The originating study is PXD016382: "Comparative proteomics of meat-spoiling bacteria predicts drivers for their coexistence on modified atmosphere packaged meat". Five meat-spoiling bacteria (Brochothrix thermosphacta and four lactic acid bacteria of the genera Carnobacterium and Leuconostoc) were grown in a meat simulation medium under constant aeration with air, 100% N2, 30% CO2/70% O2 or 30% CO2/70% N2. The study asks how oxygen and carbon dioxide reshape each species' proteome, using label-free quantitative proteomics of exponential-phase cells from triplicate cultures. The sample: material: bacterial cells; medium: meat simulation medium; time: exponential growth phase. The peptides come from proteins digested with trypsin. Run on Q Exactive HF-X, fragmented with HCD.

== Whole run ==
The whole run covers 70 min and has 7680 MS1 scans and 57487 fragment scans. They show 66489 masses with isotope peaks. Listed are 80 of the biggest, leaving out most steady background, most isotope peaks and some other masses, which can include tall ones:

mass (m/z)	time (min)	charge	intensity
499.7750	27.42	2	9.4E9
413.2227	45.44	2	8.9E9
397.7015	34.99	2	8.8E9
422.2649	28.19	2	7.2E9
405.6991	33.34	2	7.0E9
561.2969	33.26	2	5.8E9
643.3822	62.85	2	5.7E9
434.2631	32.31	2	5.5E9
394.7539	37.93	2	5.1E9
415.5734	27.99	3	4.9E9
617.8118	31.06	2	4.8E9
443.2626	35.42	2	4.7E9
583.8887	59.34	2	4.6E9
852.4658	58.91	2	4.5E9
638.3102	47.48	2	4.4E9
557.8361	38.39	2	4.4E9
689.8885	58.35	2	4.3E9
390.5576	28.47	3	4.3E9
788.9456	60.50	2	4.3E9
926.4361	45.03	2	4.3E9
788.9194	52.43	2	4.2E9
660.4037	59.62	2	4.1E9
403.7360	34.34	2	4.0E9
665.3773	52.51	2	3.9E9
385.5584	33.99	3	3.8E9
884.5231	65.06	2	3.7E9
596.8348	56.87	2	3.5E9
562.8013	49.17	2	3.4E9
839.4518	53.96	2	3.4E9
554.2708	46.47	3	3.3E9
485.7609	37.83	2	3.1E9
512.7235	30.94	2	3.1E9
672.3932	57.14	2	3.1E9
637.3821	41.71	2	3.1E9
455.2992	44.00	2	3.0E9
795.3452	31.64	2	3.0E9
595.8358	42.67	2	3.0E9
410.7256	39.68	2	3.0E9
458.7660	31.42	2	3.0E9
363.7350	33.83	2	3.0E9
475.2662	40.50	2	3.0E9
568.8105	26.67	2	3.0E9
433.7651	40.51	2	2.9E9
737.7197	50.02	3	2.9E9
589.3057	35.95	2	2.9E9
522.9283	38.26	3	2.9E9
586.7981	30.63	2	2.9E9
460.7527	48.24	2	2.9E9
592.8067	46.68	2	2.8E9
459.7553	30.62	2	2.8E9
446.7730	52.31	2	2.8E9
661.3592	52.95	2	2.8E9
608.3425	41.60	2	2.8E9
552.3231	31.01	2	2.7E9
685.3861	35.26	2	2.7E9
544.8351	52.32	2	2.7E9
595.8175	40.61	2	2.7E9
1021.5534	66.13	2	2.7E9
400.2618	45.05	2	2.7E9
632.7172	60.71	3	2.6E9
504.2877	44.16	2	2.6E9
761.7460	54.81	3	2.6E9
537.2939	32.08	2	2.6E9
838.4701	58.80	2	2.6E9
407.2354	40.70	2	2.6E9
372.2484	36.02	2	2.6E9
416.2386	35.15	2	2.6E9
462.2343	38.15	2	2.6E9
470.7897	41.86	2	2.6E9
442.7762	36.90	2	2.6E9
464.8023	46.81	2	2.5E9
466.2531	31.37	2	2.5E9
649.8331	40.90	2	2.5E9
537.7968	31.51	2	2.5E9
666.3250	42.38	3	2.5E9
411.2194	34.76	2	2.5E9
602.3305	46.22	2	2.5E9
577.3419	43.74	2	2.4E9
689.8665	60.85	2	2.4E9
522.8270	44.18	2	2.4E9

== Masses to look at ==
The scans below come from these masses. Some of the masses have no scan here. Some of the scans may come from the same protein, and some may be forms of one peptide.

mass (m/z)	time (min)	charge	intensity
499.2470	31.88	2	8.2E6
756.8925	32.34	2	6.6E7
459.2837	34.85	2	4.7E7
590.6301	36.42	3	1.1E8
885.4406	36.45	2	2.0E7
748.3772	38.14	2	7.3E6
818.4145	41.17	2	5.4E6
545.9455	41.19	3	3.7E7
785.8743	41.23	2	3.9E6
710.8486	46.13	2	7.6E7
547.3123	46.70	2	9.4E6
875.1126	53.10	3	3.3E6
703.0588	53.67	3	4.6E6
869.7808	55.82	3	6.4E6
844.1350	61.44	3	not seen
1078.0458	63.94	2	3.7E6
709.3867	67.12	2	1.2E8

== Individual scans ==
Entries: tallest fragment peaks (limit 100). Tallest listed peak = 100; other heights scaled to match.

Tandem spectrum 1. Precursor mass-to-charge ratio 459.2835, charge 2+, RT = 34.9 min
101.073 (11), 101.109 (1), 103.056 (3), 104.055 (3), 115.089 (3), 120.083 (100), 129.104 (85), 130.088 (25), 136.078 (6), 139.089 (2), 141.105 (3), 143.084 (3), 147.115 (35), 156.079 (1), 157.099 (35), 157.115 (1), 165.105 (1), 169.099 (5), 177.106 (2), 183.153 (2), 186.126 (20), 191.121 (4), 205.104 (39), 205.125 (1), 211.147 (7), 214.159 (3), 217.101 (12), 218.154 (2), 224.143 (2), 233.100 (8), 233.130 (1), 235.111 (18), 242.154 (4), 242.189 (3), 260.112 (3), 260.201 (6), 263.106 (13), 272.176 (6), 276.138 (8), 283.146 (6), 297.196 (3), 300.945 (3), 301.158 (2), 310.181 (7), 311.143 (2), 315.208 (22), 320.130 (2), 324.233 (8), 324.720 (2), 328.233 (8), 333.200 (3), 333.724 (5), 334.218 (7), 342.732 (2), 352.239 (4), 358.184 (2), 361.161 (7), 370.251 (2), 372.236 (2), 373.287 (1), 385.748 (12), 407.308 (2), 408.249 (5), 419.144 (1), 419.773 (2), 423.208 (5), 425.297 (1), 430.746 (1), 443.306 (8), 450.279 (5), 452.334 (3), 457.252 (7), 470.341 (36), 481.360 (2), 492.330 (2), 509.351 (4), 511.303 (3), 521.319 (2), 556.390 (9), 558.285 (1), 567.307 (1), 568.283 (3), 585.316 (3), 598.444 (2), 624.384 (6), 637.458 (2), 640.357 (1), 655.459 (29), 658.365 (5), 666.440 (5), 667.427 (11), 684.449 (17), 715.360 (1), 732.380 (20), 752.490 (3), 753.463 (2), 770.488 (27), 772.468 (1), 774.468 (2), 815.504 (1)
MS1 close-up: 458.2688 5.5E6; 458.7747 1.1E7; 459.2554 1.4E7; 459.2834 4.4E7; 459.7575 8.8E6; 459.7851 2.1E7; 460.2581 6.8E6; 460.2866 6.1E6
Sequence: FDGKPLLK
Posterior probability: 0.99
Explained peaks:
  147.115 y1
  260.201 y2
  373.287 y3
  470.341 y4
  655.459 y6
  328.233 y6^2+
  770.488 y7
  385.748 y7^2+
  263.106 b2
  320.130 b3
  658.365 b6
  129.104 y1-H2O
  130.088 y1-NH3
  242.189 y2-H2O
  753.463 y7-NH3
  640.357 b6-H2O
  235.111 a2
  450.279 precursor-H2O^2+
  324.233 internal-PLL
  101.109 immonium K
  120.083 immonium F

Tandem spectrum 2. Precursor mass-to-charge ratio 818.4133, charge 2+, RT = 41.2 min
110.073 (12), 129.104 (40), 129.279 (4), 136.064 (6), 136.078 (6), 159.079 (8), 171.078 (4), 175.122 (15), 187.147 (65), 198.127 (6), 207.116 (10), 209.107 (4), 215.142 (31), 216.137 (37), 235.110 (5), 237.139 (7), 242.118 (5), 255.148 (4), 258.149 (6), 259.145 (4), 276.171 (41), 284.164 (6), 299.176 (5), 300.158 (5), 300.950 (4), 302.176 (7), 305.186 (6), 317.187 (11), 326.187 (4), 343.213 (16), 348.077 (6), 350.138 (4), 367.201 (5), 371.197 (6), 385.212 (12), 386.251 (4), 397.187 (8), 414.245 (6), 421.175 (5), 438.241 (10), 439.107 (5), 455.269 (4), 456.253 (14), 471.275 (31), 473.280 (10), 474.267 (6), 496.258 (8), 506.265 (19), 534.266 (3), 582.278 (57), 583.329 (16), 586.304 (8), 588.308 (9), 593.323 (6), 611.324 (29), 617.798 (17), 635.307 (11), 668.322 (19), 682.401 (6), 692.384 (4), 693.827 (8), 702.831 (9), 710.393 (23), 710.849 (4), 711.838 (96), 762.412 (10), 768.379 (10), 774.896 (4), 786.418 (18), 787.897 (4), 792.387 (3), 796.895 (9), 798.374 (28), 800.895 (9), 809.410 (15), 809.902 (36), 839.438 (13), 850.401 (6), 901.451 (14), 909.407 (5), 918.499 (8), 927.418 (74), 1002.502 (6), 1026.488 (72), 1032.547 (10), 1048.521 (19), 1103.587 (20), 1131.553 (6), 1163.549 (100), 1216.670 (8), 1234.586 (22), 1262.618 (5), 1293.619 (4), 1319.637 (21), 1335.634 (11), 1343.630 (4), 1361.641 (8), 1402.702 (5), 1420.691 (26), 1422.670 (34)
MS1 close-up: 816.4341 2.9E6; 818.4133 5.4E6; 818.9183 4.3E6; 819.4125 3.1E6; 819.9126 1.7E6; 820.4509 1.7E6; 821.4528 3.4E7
Sequence: SKTGVDFDSLDGAPAR
Posterior probability: 0.99
Explained peaks:
  175.122 y1
  343.213 y3
  471.275 y5
  586.304 y6
  786.418 y8
  901.451 y9
  1048.521 y10
  1163.549 y11
  582.278 y11^2+
  1262.618 y12
  1319.637 y13
  1420.691 y14
  710.849 y14^2+
  774.896 y15^2+
  216.137 b2
  317.187 b3
  473.280 b5
  588.308 b6
  850.401 b8
  1293.619 b13
  326.187 y3-NH3
  198.127 b2-H2O
  299.176 b3-H2O
  300.158 b3-NH3
  455.269 b5-H2O
  456.253 b5-NH3
  809.410 precursor-H2O^2+
  809.902 precursor-NH3^2+
  258.149 internal-TGV
  350.138 internal-FDS
Looks chimeric with: AYNAIANGVGETAVSAK, charge 2, m/z 818.43; its peaks: b2 235.110, y3 305.186, y8 762.412, y10 918.499, y11 1032.547, y12 1103.587, y13 1216.670

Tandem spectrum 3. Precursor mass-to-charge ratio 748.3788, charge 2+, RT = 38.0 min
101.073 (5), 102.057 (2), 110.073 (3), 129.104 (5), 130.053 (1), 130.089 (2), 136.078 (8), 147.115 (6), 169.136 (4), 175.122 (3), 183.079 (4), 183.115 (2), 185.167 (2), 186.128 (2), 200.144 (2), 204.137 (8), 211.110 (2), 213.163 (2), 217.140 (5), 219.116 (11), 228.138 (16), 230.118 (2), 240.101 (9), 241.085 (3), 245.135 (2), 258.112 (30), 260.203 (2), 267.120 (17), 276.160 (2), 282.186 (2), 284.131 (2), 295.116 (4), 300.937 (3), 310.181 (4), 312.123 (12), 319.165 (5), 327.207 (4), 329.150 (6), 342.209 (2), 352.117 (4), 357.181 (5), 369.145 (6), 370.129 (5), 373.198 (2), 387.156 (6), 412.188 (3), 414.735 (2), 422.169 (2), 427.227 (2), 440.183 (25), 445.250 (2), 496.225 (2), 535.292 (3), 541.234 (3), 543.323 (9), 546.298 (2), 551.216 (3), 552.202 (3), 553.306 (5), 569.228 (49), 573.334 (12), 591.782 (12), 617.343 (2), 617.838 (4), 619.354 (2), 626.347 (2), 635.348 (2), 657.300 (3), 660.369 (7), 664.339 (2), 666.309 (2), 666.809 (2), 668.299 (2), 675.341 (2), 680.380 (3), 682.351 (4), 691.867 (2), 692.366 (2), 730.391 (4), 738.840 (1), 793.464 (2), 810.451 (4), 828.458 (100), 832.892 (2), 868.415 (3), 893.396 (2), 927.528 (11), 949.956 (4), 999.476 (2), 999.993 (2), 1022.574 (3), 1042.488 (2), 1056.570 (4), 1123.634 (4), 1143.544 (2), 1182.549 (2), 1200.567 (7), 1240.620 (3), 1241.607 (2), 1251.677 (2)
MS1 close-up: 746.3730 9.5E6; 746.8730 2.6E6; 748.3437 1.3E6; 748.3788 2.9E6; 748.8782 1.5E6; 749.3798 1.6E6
Sequence: (pyro)-QAEQEVPASPTVEK
Posterior probability: 0.99
Explained peaks:
  147.115 y1
  276.160 y2
  573.334 y5
  660.369 y6
  828.458 y8
  414.735 y8^2+
  927.528 y9
  1056.570 y10
  183.079 b2
  312.123 b3
  440.183 b4
  569.228 b5
  668.299 b6
  129.104 y1-H2O
  130.089 y1-NH3
  810.451 y8-H2O
  422.169 b4-H2O
  551.216 b5-H2O
  552.202 b5-NH3
  284.131 a3
  412.188 a4
  541.234 a5
  230.118 internal-EQ-CO
  240.101 internal-EQ-H2O
  258.112 internal-EQ
  329.150 internal-AEQ
  357.181 internal-QEV
  369.145 internal-EQE-H2O
  387.156 internal-EQE
  427.227 internal-PTVE
  553.306 internal-PASPTV
  101.073 immonium Q
  102.057 immonium E
Looks chimeric with: LMQTTQLHPGELK, charge 2, m/z 748.41; its peaks: b2 245.135, y2 260.203, b3 373.198, y5 543.323, y6 680.380, y7 793.464, y9 1022.574, y10 1123.634

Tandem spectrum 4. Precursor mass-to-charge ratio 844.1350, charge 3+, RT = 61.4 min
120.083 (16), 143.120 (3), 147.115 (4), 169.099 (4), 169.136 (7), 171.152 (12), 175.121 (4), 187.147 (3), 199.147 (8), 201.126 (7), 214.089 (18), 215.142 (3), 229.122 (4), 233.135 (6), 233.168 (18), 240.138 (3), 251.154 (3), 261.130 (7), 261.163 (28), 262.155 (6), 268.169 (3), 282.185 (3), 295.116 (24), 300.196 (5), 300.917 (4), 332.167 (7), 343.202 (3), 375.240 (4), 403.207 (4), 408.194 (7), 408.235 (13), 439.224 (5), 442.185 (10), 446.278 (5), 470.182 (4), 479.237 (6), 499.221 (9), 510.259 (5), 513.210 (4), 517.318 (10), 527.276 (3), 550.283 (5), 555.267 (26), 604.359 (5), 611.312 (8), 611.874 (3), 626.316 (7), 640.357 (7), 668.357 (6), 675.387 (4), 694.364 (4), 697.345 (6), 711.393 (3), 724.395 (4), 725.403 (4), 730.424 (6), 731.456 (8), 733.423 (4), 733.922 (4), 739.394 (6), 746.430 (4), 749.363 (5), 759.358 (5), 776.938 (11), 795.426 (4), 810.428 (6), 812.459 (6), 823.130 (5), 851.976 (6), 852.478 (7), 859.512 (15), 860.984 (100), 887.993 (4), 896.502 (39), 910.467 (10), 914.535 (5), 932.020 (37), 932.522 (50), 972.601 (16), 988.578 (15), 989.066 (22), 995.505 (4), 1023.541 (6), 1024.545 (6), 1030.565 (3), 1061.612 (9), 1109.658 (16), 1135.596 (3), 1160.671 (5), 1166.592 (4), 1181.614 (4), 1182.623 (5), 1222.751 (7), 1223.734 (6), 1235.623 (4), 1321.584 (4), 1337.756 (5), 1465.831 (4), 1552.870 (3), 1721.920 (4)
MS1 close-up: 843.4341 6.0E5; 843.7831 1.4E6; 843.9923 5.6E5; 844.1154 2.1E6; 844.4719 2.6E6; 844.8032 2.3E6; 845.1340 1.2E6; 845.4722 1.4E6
Sequence: LFFM(ox)IAAPASGADLHLQTIAALSR
Posterior probability: 0.99
Explained peaks:
  175.121 y1
  262.155 y2
  375.240 y3
  446.278 y4
  517.318 y5
  731.456 y7
  859.512 y8
  972.601 y9
  1109.658 y10
  1222.751 y11
  611.874 y11^2+
  1465.831 y14
  733.423 y14^2+
  1552.870 y15
  776.938 y15^2+
  812.459 y16^2+
  860.984 y17^2+
  896.502 y18^2+
  932.020 y19^2+
  261.163 b2
  408.235 b3
  555.267 b4
  668.357 b5
  739.394 b6
  810.428 b7
  851.976 y17-H2O^2+
  887.993 y18-NH3^2+
  604.359 b5-CH4SO
  746.430 b7-CH4SO
  233.168 a2
  527.276 a4
  640.357 a5
  169.099 internal-AP
  187.147 internal-TI-CO
  201.126 internal-LS
  215.142 internal-TI
  229.122 internal-DL
  233.135 internal-M(ox)I-CO
  240.138 internal-AAP
  251.154 internal-LH
  261.130 internal-M(ox)I
  295.116 internal-FM(ox)
  332.167 internal-M(ox)IA
  343.202 internal-LQT
  403.207 internal-M(ox)IAA
  442.185 internal-FFM(ox)
  479.237 internal-FM(ox)IA
  499.221 internal-PASGAD
  120.083 immonium F
  733.922 y14^2+ iso1
  852.478 y17-H2O^2+ iso1
  932.522 y19^2+ iso1
Looks chimeric with: VVTLQPEHEMALSALDAITAYEK, charge 3, m/z 843.78; its peaks: y1 147.115, b2 199.147, b3 300.196, y3 439.224, y4 510.259, y5 611.312, y6 724.395, y8 910.467, y11 1181.614, b11 1235.623

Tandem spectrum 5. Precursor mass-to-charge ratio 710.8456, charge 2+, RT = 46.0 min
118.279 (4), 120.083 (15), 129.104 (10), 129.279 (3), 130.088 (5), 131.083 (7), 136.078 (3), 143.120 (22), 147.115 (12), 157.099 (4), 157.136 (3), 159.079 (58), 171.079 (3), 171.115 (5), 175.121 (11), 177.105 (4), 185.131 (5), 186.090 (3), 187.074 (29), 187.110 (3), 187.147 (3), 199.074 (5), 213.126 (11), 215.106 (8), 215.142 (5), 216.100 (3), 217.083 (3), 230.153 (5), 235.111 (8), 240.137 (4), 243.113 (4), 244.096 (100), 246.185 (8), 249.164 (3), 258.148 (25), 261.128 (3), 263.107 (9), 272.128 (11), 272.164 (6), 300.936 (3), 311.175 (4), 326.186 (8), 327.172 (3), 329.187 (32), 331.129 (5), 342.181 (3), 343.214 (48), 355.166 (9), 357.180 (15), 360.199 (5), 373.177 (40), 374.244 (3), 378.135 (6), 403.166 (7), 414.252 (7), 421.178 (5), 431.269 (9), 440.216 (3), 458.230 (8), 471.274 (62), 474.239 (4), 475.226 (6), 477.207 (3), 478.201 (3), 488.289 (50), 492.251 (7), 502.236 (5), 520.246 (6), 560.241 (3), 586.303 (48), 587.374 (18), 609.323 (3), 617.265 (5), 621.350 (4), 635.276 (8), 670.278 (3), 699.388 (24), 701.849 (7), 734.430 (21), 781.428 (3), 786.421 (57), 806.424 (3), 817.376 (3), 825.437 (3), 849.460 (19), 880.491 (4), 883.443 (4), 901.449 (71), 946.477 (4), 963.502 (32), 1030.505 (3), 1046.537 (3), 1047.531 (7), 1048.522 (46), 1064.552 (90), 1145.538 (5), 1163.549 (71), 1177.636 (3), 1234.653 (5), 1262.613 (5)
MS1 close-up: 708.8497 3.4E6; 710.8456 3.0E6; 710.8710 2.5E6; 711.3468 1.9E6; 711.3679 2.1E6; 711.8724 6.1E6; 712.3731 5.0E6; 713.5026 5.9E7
Compared with scan 2, this peptide measures about 215.14 Da lighter. The peaks in common include that scan's y3, y5, y6, y8, y9, y10, y11 and y12. Shifted by that mass: that scan's b5 to 258.148 (b3 here), b6 to 373.177 (b4 here), b8 to 635.276 (b6 here).
Sequence: TGVDFDSLDGAPAR
Posterior probability: 0.90
Explained peaks:
  175.121 y1
  343.214 y3
  414.252 y4
  471.274 y5
  586.303 y6
  699.388 y7
  786.421 y8
  901.449 y9
  1048.522 y10
  1163.549 y11
  1262.613 y12
  159.079 b2
  258.148 b3
  373.177 b4
  520.246 b5
  635.276 b6
  326.186 y3-NH3
  883.443 y9-H2O
  1030.505 y10-H2O
  1145.538 y11-H2O
  240.137 b3-H2O
  355.166 b4-H2O
  502.236 b5-H2O
  617.265 b6-H2O
  131.083 a2
  230.153 a3
  492.251 a5
  701.849 precursor-H2O^2+
  129.104 internal-GV-CO
  157.099 internal-GV
  187.110 internal-VD-CO
  215.106 internal-VD
  235.111 internal-DF-CO
  263.107 internal-DF
  272.128 internal-GVD
  378.135 internal-DFD
  477.207 internal-VDFD
  120.083 immonium F
Looks chimeric with: DAGITNDFVGGQVK, charge 2, m/z 710.87; its peaks: y1 147.115, b2 187.074, b3 244.096, y2 246.185, b4 357.180, y3 374.244, y4 431.269, b5 458.230, y5 488.289, y7 734.430, y8 849.460, y9 963.502, y10 1064.552, y11 1177.636, y12 1234.653

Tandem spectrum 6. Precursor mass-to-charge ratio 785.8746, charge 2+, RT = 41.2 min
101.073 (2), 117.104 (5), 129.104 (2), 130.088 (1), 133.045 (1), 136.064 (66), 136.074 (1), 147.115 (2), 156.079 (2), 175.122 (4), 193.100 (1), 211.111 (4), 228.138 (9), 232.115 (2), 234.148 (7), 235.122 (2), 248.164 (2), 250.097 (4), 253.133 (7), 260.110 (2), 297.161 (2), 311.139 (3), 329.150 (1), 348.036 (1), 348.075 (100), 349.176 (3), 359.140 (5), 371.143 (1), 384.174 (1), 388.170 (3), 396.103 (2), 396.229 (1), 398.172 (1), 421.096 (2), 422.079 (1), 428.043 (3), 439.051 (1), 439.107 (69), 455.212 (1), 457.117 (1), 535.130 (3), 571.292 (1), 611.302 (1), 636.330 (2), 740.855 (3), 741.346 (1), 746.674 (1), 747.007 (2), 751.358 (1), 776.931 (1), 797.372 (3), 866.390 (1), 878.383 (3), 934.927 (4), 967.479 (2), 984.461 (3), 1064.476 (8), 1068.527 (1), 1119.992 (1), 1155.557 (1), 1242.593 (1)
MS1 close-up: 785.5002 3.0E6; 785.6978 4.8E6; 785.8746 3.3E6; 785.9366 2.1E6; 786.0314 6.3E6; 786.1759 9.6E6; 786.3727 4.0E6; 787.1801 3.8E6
Sequence: EAQSSTGIGEGVAMPH
Posterior probability: 0.90
Explained peaks:
  156.079 y1
  253.133 y2
  384.174 y3
  455.212 y4
  611.302 y6
  797.372 y8
  967.479 y10
  1068.527 y11
  1155.557 y12
  1242.593 y13
  329.150 b3
  235.122 y2-H2O
  311.139 b3-H2O
  398.172 b4-H2O
  101.073 immonium Q

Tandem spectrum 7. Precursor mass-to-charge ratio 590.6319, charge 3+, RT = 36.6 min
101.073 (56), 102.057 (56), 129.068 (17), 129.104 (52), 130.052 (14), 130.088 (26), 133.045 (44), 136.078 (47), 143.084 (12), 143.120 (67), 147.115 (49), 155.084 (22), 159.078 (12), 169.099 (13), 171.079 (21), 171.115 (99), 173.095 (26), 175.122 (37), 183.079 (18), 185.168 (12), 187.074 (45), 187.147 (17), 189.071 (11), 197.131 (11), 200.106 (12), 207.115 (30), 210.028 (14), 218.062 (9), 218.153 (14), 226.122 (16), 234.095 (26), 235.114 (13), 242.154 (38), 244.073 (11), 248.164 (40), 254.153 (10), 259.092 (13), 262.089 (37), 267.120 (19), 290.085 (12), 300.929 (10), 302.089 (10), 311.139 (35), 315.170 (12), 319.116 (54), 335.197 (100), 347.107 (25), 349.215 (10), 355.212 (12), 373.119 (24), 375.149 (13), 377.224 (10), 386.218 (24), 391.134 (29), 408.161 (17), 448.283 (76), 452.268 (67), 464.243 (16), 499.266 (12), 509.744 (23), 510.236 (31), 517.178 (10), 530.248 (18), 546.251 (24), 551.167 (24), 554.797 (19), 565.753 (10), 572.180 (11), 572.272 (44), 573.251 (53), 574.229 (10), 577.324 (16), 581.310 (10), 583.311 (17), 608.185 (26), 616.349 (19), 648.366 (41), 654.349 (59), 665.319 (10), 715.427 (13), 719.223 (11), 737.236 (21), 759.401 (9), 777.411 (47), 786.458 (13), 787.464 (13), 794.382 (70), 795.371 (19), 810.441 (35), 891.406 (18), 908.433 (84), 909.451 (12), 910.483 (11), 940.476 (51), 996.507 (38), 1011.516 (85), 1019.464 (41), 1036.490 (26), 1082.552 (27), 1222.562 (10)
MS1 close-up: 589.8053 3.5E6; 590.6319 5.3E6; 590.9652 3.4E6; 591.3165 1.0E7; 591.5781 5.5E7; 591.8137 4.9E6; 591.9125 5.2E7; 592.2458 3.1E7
Against scan 6, this peptide measures about 199.14 Da heavier. Moved by the same mass: that scan's y1 to 355.212 (y3 here), y2 to 452.268 (y4 here), y3 to 583.311 (y5 here), y4 to 654.349 (y6 here), y6 to 810.441 (y8 here).
Sequence: EAQSSTGIGEGVAMPHAK
Posterior probability: 0.90
Explained peaks:
  147.115 y1
  218.153 y2
  355.212 y3
  452.268 y4
  583.311 y5
  654.349 y6
  810.441 y8
  996.507 y10
  129.104 y1-H2O
  130.088 y1-NH3
  183.079 b2-H2O
  311.139 b3-H2O
  102.057 a1
  173.095 a2
  101.073 immonium Q

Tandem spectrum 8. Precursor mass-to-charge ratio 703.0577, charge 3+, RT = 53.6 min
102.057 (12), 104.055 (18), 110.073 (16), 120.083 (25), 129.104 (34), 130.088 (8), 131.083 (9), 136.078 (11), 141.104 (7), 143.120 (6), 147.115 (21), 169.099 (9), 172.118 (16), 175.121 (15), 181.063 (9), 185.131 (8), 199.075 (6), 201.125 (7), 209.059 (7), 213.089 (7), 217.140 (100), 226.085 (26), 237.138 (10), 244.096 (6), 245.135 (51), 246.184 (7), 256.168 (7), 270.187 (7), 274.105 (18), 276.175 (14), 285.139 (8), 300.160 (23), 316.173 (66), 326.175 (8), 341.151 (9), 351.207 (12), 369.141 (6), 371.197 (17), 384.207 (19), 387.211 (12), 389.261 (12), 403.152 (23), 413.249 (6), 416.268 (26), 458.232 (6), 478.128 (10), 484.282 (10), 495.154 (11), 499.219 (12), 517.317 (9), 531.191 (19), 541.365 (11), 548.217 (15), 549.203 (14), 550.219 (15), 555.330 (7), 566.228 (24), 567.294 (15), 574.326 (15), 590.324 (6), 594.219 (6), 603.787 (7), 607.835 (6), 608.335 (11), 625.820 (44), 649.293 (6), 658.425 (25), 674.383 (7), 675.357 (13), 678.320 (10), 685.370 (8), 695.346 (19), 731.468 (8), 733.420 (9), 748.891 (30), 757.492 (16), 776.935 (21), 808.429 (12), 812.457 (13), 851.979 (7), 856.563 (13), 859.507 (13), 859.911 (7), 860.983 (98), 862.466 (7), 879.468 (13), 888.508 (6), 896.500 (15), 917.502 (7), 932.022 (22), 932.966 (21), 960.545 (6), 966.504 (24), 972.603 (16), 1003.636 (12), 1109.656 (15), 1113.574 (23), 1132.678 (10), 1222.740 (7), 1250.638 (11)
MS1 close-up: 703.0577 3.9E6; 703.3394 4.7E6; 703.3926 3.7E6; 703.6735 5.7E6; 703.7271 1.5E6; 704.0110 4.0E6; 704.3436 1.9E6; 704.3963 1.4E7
Relative to scan 4, the neutral mass is about 423.23 Da lighter. Recurring here: that scan's y10, y11, y14^2+, y15^2+, y16^2+, y17^2+, y18^2+ and y19^2+.
Sequence: MIAAPASGADLHLQTIAALSR
Posterior probability: 0.99
Explained peaks:
  175.121 y1
  517.317 y5
  859.507 y8
  972.603 y9
  1109.656 y10
  555.330 y10^2+
  1222.740 y11
  733.420 y14^2+
  776.935 y15^2+
  812.457 y16^2+
  860.983 y17^2+
  896.500 y18^2+
  932.022 y19^2+
  245.135 b2
  316.173 b3
  387.211 b4
  851.979 y17-H2O^2+
  217.140 a2
  244.096 internal-GAD
  256.168 internal-IAA
  300.160 internal-ADL
  499.219 internal-PASGAD
  104.055 immonium M
  110.073 immonium H

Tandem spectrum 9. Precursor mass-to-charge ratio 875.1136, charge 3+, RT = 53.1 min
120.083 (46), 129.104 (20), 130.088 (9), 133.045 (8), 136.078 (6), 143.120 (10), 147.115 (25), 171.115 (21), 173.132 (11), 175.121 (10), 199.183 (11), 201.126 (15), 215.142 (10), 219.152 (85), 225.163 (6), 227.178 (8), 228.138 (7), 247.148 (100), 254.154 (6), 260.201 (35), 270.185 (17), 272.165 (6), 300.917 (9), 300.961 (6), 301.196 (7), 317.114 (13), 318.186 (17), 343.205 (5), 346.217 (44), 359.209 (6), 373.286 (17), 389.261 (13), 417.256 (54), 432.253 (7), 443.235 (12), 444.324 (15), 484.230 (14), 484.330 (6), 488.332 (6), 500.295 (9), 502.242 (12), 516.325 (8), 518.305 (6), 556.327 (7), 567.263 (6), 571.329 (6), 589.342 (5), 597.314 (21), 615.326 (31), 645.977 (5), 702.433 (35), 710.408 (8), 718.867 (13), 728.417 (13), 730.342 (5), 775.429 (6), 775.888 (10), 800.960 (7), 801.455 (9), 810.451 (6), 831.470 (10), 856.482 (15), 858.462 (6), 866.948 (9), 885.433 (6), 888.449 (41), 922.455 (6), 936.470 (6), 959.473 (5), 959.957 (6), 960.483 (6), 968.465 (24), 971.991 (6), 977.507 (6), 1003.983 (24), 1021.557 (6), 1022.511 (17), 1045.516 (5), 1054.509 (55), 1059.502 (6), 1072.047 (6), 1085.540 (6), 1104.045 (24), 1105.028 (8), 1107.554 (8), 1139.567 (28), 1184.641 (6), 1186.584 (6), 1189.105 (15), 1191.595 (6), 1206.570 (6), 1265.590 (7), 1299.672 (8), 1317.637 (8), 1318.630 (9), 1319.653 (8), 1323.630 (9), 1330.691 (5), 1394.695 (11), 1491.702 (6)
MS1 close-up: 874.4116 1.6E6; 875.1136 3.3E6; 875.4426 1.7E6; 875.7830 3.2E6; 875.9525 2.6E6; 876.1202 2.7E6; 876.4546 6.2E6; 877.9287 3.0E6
Sequence: FVVAVTAC(cam)PNGIAHTYM(ox)SEDALLK
Posterior probability: 0.99
Explained peaks:
  147.115 y1
  260.201 y2
  373.286 y3
  444.324 y4
  775.429 y7
  1085.540 y9
  1186.584 y10
  1394.695 y12
  888.449 y16^2+
  1003.983 y18^2+
  1054.509 y19^2+
  1104.045 y20^2+
  1139.567 y21^2+
  1189.105 y22^2+
  247.148 b2
  346.217 b3
  417.256 b4
  516.325 b5
  968.465 b18^2+
  129.104 y1-H2O
  130.088 y1-NH3
  1330.691 y12-CH4SO
  1022.511 y19-CH4SO^2+
  1072.047 y20-CH4SO^2+
  959.473 b18-H2O^2+
  959.957 b18-NH3^2+
  219.152 a2
  389.261 a4
  488.332 a5
  143.120 internal-VA-CO
  171.115 internal-VA
  199.183 internal-LL-CO
  227.178 internal-LL
  254.154 internal-AVT-H2O
  270.185 internal-VVA
  272.165 internal-AVT
  343.205 internal-AVTA
  120.083 immonium F
  133.045 immonium C(cam)
  136.078 immonium Y
Looks chimeric with: SLNHDYSELFIGDIK, charge 2, m/z 875.95; its peaks: b2 201.126, y4 432.253, b5 567.263, y10 1184.641, y11 1299.672, b11 1319.653, b13 1491.702

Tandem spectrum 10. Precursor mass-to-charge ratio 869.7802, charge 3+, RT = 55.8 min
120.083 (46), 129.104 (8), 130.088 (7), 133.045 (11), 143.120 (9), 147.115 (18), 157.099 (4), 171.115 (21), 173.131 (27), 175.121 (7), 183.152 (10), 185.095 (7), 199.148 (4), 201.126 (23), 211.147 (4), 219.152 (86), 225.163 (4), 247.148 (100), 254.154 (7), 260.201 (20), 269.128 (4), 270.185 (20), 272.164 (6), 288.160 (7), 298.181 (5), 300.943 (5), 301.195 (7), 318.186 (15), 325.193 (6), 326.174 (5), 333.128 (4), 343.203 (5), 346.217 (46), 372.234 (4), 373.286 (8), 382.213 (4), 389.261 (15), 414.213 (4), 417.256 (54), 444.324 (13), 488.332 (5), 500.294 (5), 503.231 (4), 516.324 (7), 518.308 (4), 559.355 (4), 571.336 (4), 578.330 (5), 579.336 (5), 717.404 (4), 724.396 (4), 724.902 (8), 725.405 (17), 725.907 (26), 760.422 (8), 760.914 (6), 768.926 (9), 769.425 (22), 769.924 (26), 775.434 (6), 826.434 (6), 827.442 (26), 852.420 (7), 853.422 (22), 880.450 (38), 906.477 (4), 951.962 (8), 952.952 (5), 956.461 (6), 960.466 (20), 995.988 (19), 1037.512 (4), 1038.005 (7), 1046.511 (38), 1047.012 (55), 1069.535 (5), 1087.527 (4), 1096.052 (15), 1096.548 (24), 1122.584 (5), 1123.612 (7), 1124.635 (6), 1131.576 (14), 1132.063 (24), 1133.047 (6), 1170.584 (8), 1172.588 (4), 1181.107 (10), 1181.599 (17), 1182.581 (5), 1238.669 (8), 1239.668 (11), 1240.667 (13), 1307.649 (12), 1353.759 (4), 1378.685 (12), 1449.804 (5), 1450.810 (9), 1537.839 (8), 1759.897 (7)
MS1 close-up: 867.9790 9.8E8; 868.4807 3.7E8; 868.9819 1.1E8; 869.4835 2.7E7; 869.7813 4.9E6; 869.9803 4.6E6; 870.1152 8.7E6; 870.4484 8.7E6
Relative to scan 9, this peptide measures about 16.00 Da lighter. Shared peaks include that scan's b3, b4, b5, y1, y2, y3, y4 and y7. Shifted by that mass, divided by the ion's charge: scan 9's b18^2+ to 960.466, y9 to 1069.535, y10 to 1170.584, y12 to 1378.685, y16^2+ to 880.450.
Sequence: FVVAVTAC(cam)PNGIAHTYMSEDALLK
Posterior probability: 0.99
Explained peaks:
  147.115 y1
  260.201 y2
  373.286 y3
  444.324 y4
  559.355 y5
  775.434 y7
  906.477 y8
  1069.535 y9
  1170.584 y10
  1307.649 y11
  1378.685 y12
  1759.897 y16
  880.450 y16^2+
  995.988 y18^2+
  1046.511 y19^2+
  1096.052 y20^2+
  1181.107 y22^2+
  247.148 b2
  346.217 b3
  417.256 b4
  516.324 b5
  960.466 b18^2+
  129.104 y1-H2O
  130.088 y1-NH3
  1037.512 y19-H2O^2+
  1038.005 y19-NH3^2+
  1087.527 y20-NH3^2+
  1172.588 y22-NH3^2+
  951.962 b18-NH3^2+
  219.152 a2
  389.261 a4
  488.332 a5
  143.120 internal-VA-CO
  171.115 internal-VA
  173.131 internal-VT-CO
  199.148 internal-VV
  201.126 internal-VT
  254.154 internal-AVT-H2O
  269.128 internal-PNG
  270.185 internal-VVA
  272.164 internal-AVT
  333.128 internal-TAC(cam)
  343.203 internal-AVTA
  382.213 internal-PNGI
  120.083 immonium F
  133.045 immonium C(cam)
  1047.012 y19^2+ iso1
  1096.548 y20^2+ iso1
  1181.599 y22^2+ iso1

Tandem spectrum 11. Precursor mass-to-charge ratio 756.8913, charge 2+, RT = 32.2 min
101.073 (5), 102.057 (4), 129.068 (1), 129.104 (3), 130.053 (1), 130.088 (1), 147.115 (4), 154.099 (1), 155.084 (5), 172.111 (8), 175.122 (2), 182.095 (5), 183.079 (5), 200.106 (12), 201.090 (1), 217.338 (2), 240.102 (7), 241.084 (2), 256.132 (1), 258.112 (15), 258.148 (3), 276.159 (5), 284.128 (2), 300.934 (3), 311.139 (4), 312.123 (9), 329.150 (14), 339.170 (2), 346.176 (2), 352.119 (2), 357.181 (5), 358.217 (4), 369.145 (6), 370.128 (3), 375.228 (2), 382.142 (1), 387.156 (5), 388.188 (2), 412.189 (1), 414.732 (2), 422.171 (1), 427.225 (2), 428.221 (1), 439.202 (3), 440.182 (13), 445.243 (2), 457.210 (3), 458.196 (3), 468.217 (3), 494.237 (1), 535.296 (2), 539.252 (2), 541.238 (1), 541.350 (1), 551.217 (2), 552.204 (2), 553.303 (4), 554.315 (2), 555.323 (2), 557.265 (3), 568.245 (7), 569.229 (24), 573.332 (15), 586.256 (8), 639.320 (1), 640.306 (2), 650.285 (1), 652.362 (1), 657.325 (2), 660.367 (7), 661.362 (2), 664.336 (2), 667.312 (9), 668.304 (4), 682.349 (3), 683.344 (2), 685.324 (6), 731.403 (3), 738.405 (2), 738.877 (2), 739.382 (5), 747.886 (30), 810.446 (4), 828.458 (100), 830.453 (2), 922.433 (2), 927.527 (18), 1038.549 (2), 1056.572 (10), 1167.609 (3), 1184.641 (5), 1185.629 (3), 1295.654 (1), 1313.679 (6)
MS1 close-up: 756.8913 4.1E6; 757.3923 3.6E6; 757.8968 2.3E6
Against scan 3, this peptide measures about 17.03 Da heavier. Shared peaks include that scan's y1, y2, y5, y6, y8, y8^2+, y9 and y10. Shifted by that mass: that scan's b2 to 200.106, b3 to 329.150, b4 to 457.210, b5 to 586.256, b6 to 685.324.
Sequence: QAEQEVPASPTVEK
Posterior probability: 0.99
Explained peaks:
  147.115 y1
  276.159 y2
  375.228 y3
  573.332 y5
  660.367 y6
  731.403 y7
  828.458 y8
  414.732 y8^2+
  927.527 y9
  1056.572 y10
  1184.641 y11
  1313.679 y12
  200.106 b2
  329.150 b3
  457.210 b4
  586.256 b5
  685.324 b6
  129.104 y1-H2O
  130.088 y1-NH3
  258.148 y2-H2O
  555.323 y5-H2O
  810.446 y8-H2O
  1038.549 y10-H2O
  1167.609 y11-NH3
  1295.654 y12-H2O
  182.095 b2-H2O
  183.079 b2-NH3
  311.139 b3-H2O
  312.123 b3-NH3
  439.202 b4-H2O
  440.182 b4-NH3
  568.245 b5-H2O
  569.229 b5-NH3
  667.312 b6-H2O
  668.304 b6-NH3
  922.433 b9-H2O
  101.073 a1
  172.111 a2
  657.325 a6
  747.886 precursor-H2O^2+
  201.090 internal-AE
  240.102 internal-EQ-H2O
  256.132 internal-PAS
  258.112 internal-EQ
  339.170 internal-QEV-H2O
  357.181 internal-QEV
  369.145 internal-EQE-H2O
  387.156 internal-EQE
  427.225 internal-PTVE
  458.196 internal-AEQE
  553.303 internal-PASPTV
  102.057 immonium E

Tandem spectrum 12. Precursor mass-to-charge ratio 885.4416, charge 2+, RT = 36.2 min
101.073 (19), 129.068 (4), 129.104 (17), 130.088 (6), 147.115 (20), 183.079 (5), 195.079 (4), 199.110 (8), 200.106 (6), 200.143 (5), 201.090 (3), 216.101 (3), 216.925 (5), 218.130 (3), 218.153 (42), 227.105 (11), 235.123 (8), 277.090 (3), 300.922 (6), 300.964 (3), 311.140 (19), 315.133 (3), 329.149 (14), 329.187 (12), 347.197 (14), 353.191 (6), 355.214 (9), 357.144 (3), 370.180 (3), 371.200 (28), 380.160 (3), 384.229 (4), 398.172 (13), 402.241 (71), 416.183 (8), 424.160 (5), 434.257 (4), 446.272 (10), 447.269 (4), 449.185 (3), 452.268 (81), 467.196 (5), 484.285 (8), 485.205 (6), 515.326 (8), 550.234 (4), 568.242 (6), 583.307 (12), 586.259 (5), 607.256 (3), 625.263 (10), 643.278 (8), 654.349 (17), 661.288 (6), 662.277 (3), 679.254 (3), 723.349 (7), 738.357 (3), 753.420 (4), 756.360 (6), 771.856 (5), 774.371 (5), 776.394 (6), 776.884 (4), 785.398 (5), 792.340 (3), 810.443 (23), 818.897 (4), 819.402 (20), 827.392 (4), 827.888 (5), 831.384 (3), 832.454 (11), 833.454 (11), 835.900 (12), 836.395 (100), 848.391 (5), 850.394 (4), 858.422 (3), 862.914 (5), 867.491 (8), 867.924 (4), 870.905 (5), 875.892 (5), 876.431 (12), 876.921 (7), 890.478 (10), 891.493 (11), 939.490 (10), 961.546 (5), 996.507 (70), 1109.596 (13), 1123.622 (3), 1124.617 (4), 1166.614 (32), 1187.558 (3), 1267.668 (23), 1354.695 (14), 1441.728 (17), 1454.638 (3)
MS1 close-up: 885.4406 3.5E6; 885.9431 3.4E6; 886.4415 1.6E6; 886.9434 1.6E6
Same neutral mass as scan 7, at another charge and at about the same time. The peaks in common include that scan's y1, y2, y3, y4, y5, y6, y8 and y10.
Sequence: EAQSSTGIGEGVAMPHAK
Posterior probability: 0.99
Explained peaks:
  147.115 y1
  218.153 y2
  355.214 y3
  452.268 y4
  583.307 y5
  654.349 y6
  753.420 y7
  810.443 y8
  939.490 y9
  996.507 y10
  1109.596 y11
  1166.614 y12
  1267.668 y13
  1354.695 y14
  1441.728 y15
  785.398 y16^2+
  201.090 b2
  329.149 b3
  416.183 b4
  661.288 b7
  774.371 b8
  1187.558 b13
  129.104 y1-H2O
  130.088 y1-NH3
  200.143 y2-H2O
  434.257 y4-H2O
  776.394 y16-H2O^2+
  776.884 y16-NH3^2+
  183.079 b2-H2O
  311.140 b3-H2O
  398.172 b4-H2O
  485.205 b5-H2O
  586.259 b6-H2O
  643.278 b7-H2O
  756.360 b8-H2O
  876.431 precursor-H2O^2+
  876.921 precursor-NH3^2+
  200.106 internal-AQ
  216.101 internal-QS
  235.123 internal-PH
  329.187 internal-TGIG
  101.073 immonium Q

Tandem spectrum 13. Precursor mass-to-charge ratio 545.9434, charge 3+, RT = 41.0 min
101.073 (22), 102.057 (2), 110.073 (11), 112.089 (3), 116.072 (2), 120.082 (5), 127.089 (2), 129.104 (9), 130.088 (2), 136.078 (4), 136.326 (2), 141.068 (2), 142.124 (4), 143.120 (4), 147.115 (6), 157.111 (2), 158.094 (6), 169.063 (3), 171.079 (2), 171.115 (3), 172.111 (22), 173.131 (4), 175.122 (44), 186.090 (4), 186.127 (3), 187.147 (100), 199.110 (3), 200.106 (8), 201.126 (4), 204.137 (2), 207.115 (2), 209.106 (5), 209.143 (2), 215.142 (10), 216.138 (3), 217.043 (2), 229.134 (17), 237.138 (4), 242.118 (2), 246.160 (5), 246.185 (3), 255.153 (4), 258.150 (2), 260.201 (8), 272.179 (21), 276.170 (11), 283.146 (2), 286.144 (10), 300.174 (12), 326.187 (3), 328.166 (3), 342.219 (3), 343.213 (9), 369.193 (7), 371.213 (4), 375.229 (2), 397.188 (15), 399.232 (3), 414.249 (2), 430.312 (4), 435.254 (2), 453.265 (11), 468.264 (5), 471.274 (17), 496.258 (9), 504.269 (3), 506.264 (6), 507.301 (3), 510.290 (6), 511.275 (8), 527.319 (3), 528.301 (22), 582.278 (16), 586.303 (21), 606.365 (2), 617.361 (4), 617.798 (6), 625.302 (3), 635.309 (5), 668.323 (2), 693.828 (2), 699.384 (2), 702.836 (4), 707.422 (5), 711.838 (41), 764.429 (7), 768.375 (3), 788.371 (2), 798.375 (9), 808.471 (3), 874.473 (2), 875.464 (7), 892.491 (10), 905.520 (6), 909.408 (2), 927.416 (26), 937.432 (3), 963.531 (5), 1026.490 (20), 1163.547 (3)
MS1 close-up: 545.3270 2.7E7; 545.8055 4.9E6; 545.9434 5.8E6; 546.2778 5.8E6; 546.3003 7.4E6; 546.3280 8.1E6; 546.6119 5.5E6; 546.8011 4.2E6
Same neutral mass as scan 2, in a different charge state and at about the same time. Shared peaks include that scan's b2, y1, y3, y5, y6, y11 and y11^2+.
Sequence: SKTGVDFDSLDGAPAR
Posterior probability: 0.99
Explained peaks:
  175.122 y1
  246.160 y2
  343.213 y3
  172.111 y3^2+
  414.249 y4
  471.274 y5
  586.303 y6
  699.384 y7
  1163.547 y11
  582.278 y11^2+
  216.138 b2
  937.432 b9
  157.111 y1-H2O
  158.094 y1-NH3
  229.134 y2-NH3
  326.187 y3-NH3
  199.110 b2-NH3
  286.144 b6-NH3^2+
  258.150 internal-TGV
  112.089 immonium R-NH3
  120.082 immonium F
Looks chimeric with: ANPTTVVNFK, charge 2, m/z 545.81; its peaks: y1 147.115, b2 186.090, b3 283.146, y4 507.301, y5 606.365, y6 707.422, y7 808.471, y8 905.520

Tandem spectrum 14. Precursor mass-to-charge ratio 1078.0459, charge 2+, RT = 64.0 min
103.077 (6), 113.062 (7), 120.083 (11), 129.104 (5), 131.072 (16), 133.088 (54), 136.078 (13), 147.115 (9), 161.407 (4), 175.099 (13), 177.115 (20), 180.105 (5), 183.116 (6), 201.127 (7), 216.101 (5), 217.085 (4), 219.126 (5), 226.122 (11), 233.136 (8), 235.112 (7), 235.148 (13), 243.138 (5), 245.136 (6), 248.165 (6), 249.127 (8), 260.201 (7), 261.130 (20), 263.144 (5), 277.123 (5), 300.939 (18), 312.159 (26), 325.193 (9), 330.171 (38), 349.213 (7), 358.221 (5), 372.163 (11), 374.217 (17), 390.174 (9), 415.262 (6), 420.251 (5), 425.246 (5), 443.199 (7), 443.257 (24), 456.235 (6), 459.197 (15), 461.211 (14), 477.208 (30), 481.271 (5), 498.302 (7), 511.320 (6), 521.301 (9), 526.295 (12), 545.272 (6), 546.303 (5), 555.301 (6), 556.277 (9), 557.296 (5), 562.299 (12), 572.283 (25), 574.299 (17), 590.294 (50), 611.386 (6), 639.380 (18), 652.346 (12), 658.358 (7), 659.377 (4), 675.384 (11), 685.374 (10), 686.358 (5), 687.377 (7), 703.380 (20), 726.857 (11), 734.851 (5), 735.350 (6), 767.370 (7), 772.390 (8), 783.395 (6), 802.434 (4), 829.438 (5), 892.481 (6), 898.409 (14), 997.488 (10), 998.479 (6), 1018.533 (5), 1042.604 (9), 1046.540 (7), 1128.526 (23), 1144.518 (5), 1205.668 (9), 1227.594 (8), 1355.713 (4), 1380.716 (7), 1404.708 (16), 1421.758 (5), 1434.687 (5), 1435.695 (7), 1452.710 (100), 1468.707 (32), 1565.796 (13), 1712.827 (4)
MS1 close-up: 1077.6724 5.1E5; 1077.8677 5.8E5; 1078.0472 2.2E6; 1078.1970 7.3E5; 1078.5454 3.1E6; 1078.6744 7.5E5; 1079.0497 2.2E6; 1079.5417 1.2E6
Sequence: ISELM(ox)LPQVMVMDMTATTK
Posterior probability: 0.99
Explained peaks:
  147.115 y1
  248.165 y2
  349.213 y3
  420.251 y4
  521.301 y5
  652.346 y6
  767.370 y7
  898.409 y8
  997.488 y9
  1128.526 y10
  1227.594 y11
  1452.710 y13
  726.857 y13^2+
  1565.796 y14
  783.395 y14^2+
  1712.827 y15
  201.127 b2
  330.171 b3
  443.257 b4
  590.294 b5
  703.380 b6
  129.104 y1-H2O
  1434.687 y13-H2O
  1435.695 y13-NH3
  183.116 b2-H2O
  312.159 b3-H2O
  425.246 b4-H2O
  526.295 b5-CH4SO
  572.283 b5-H2O
  639.380 b6-CH4SO
  685.374 b6-H2O
  415.262 a4
  562.299 a5
  675.384 a6
  325.193 internal-PQV
  372.163 internal-ELM(ox)-H2O
  374.217 internal-LM(ox)L
  390.174 internal-ELM(ox)
  456.235 internal-PQVM
  477.208 internal-SELM(ox)
  555.301 internal-PQVMV

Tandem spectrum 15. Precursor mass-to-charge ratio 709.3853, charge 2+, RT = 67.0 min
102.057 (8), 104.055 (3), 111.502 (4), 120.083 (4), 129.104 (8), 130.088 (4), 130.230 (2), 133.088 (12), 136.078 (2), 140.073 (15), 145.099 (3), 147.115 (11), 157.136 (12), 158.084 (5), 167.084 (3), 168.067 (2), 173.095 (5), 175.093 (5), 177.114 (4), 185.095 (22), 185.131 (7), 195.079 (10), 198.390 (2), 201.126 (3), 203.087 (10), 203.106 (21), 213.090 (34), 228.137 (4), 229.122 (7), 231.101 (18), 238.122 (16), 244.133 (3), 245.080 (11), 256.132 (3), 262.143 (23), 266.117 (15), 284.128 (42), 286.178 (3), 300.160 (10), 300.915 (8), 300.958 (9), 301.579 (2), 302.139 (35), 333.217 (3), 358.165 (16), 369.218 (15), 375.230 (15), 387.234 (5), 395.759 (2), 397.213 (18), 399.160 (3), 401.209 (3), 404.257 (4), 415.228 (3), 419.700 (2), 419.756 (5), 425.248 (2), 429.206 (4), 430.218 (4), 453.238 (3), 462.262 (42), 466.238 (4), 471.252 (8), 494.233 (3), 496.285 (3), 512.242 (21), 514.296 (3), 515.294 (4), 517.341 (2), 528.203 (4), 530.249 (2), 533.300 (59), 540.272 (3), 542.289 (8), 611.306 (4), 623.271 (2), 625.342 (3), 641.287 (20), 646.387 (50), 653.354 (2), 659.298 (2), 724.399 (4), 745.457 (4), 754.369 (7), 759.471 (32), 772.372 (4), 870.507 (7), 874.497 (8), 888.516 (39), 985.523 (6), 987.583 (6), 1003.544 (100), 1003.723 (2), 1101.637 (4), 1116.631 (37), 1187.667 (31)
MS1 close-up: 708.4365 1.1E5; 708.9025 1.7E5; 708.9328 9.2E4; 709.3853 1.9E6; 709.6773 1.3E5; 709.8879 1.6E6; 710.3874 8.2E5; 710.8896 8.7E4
Sequence: ETALDELIASLDK
Posterior probability: 0.99
Explained peaks:
  147.115 y1
  262.143 y2
  375.230 y3
  462.262 y4
  533.300 y5
  646.387 y6
  759.471 y7
  888.516 y8
  1003.544 y9
  1116.631 y10
  1187.667 y11
  231.101 b2
  302.139 b3
  415.228 b4
  530.249 b5
  659.298 b6
  129.104 y1-H2O
  130.088 y1-NH3
  244.133 y2-H2O
  515.294 y5-H2O
  870.507 y8-H2O
  213.090 b2-H2O
  284.128 b3-H2O
  397.213 b4-H2O
  512.242 b5-H2O
  641.287 b6-H2O
  754.369 b7-H2O
  102.057 a1
  203.106 a2
  145.099 internal-TA-CO
  157.136 internal-AL-CO
  173.095 internal-TA
  185.131 internal-AL
  201.126 internal-SL
  229.122 internal-LD
  245.080 internal-DE
  286.178 internal-TAL
  300.160 internal-ALD
  358.165 internal-LDE
  401.209 internal-TALD
  429.206 internal-ALDE
  471.252 internal-LDEL

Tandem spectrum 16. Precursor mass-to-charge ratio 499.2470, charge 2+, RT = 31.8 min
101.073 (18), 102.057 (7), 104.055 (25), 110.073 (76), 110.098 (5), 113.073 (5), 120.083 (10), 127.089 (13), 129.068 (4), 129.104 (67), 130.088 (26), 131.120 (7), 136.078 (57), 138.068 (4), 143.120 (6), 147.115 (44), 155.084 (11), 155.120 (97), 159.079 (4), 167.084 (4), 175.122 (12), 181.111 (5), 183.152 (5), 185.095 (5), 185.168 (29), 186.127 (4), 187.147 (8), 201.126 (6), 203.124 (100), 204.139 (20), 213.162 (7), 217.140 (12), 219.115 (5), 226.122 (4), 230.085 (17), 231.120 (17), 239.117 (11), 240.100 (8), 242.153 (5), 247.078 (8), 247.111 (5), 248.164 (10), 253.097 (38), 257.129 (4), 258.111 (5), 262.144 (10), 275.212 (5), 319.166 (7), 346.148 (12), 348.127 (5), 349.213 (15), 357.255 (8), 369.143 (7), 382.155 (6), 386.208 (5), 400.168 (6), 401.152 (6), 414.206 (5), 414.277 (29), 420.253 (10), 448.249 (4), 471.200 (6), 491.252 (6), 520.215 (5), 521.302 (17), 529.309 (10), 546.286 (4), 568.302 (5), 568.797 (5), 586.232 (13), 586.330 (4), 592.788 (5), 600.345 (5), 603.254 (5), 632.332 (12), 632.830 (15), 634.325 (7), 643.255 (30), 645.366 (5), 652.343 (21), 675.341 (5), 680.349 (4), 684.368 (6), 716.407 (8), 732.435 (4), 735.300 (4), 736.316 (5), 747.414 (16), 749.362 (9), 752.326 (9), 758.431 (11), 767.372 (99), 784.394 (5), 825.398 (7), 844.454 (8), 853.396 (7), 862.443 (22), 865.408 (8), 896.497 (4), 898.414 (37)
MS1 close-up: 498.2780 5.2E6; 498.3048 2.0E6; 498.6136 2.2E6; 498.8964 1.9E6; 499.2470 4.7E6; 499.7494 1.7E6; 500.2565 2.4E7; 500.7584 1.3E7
Against scan 14, the neutral mass is about 1157.60 Da lighter. Shared peaks include scan 14's y1, y2, y3, y4, y5, y6, y7 and y8.
Sequence: VMDMTATTK
Posterior probability: 0.99
Explained peaks:
  147.115 y1
  248.164 y2
  349.213 y3
  420.253 y4
  521.302 y5
  652.343 y6
  767.372 y7
  898.414 y8
  231.120 b2
  346.148 b3
  129.104 y1-H2O
  130.088 y1-NH3
  749.362 y7-H2O
  203.124 a2
  348.127 internal-DMT
  104.055 immonium M

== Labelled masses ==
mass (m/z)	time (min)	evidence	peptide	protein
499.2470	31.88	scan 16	VMDMTATTK	PTS fructose transporter subunit IIC (A0A291BZ62)
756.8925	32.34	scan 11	QAEQEVPASPTVEK	PTS fructose transporter subunit IIC (A0A291BZ62)
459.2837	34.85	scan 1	FDGKPLLK	PTS fructose transporter subunit IIC (A0A291BZ62)
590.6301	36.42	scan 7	EAQSSTGIGEGVAMPHAK	PTS fructose transporter subunit IIC (A0A291BZ62)
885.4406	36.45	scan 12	EAQSSTGIGEGVAMPHAK	PTS fructose transporter subunit IIC (A0A291BZ62)
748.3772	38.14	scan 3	(pyro)-QAEQEVPASPTVEK	PTS fructose transporter subunit IIC (A0A291BZ62)
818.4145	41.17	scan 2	SKTGVDFDSLDGAPAR	PTS fructose transporter subunit IIC (A0A291BZ62)
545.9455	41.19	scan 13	SKTGVDFDSLDGAPAR	PTS fructose transporter subunit IIC (A0A291BZ62)
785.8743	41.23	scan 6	EAQSSTGIGEGVAMPH	PTS fructose transporter subunit IIC (A0A291BZ62)
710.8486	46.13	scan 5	TGVDFDSLDGAPAR	PTS fructose transporter subunit IIC (A0A291BZ62)
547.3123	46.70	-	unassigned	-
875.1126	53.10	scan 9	FVVAVTAC(cam)PNGIAHTYM(ox)SEDALLK	PTS fructose transporter subunit IIC (A0A291BZ62)
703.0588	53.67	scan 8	MIAAPASGADLHLQTIAALSR	PTS fructose transporter subunit IIC (A0A291BZ62)
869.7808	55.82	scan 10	FVVAVTAC(cam)PNGIAHTYMSEDALLK	PTS fructose transporter subunit IIC (A0A291BZ62)
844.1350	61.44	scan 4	LFFM(ox)IAAPASGADLHLQTIAALSR	PTS fructose transporter subunit IIC (A0A291BZ62)
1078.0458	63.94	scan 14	ISELM(ox)LPQVMVMDMTATTK	PTS fructose transporter subunit IIC (A0A291BZ62)
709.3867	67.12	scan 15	ETALDELIASLDK	PTS fructose transporter subunit IIC (A0A291BZ62)

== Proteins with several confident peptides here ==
- Scans 1, 2, 3, 4, 5, 6, 7, 8, 9, 10, 11, 12, 13, 14, 15 and 16: 12 peptides of PTS fructose transporter subunit IIC (CNY62_08395, A0A291BZ62). These scans cover residues 3-34, 52-69, 83-122, 150-163, 169-192 and 239-246 of its 628 residues.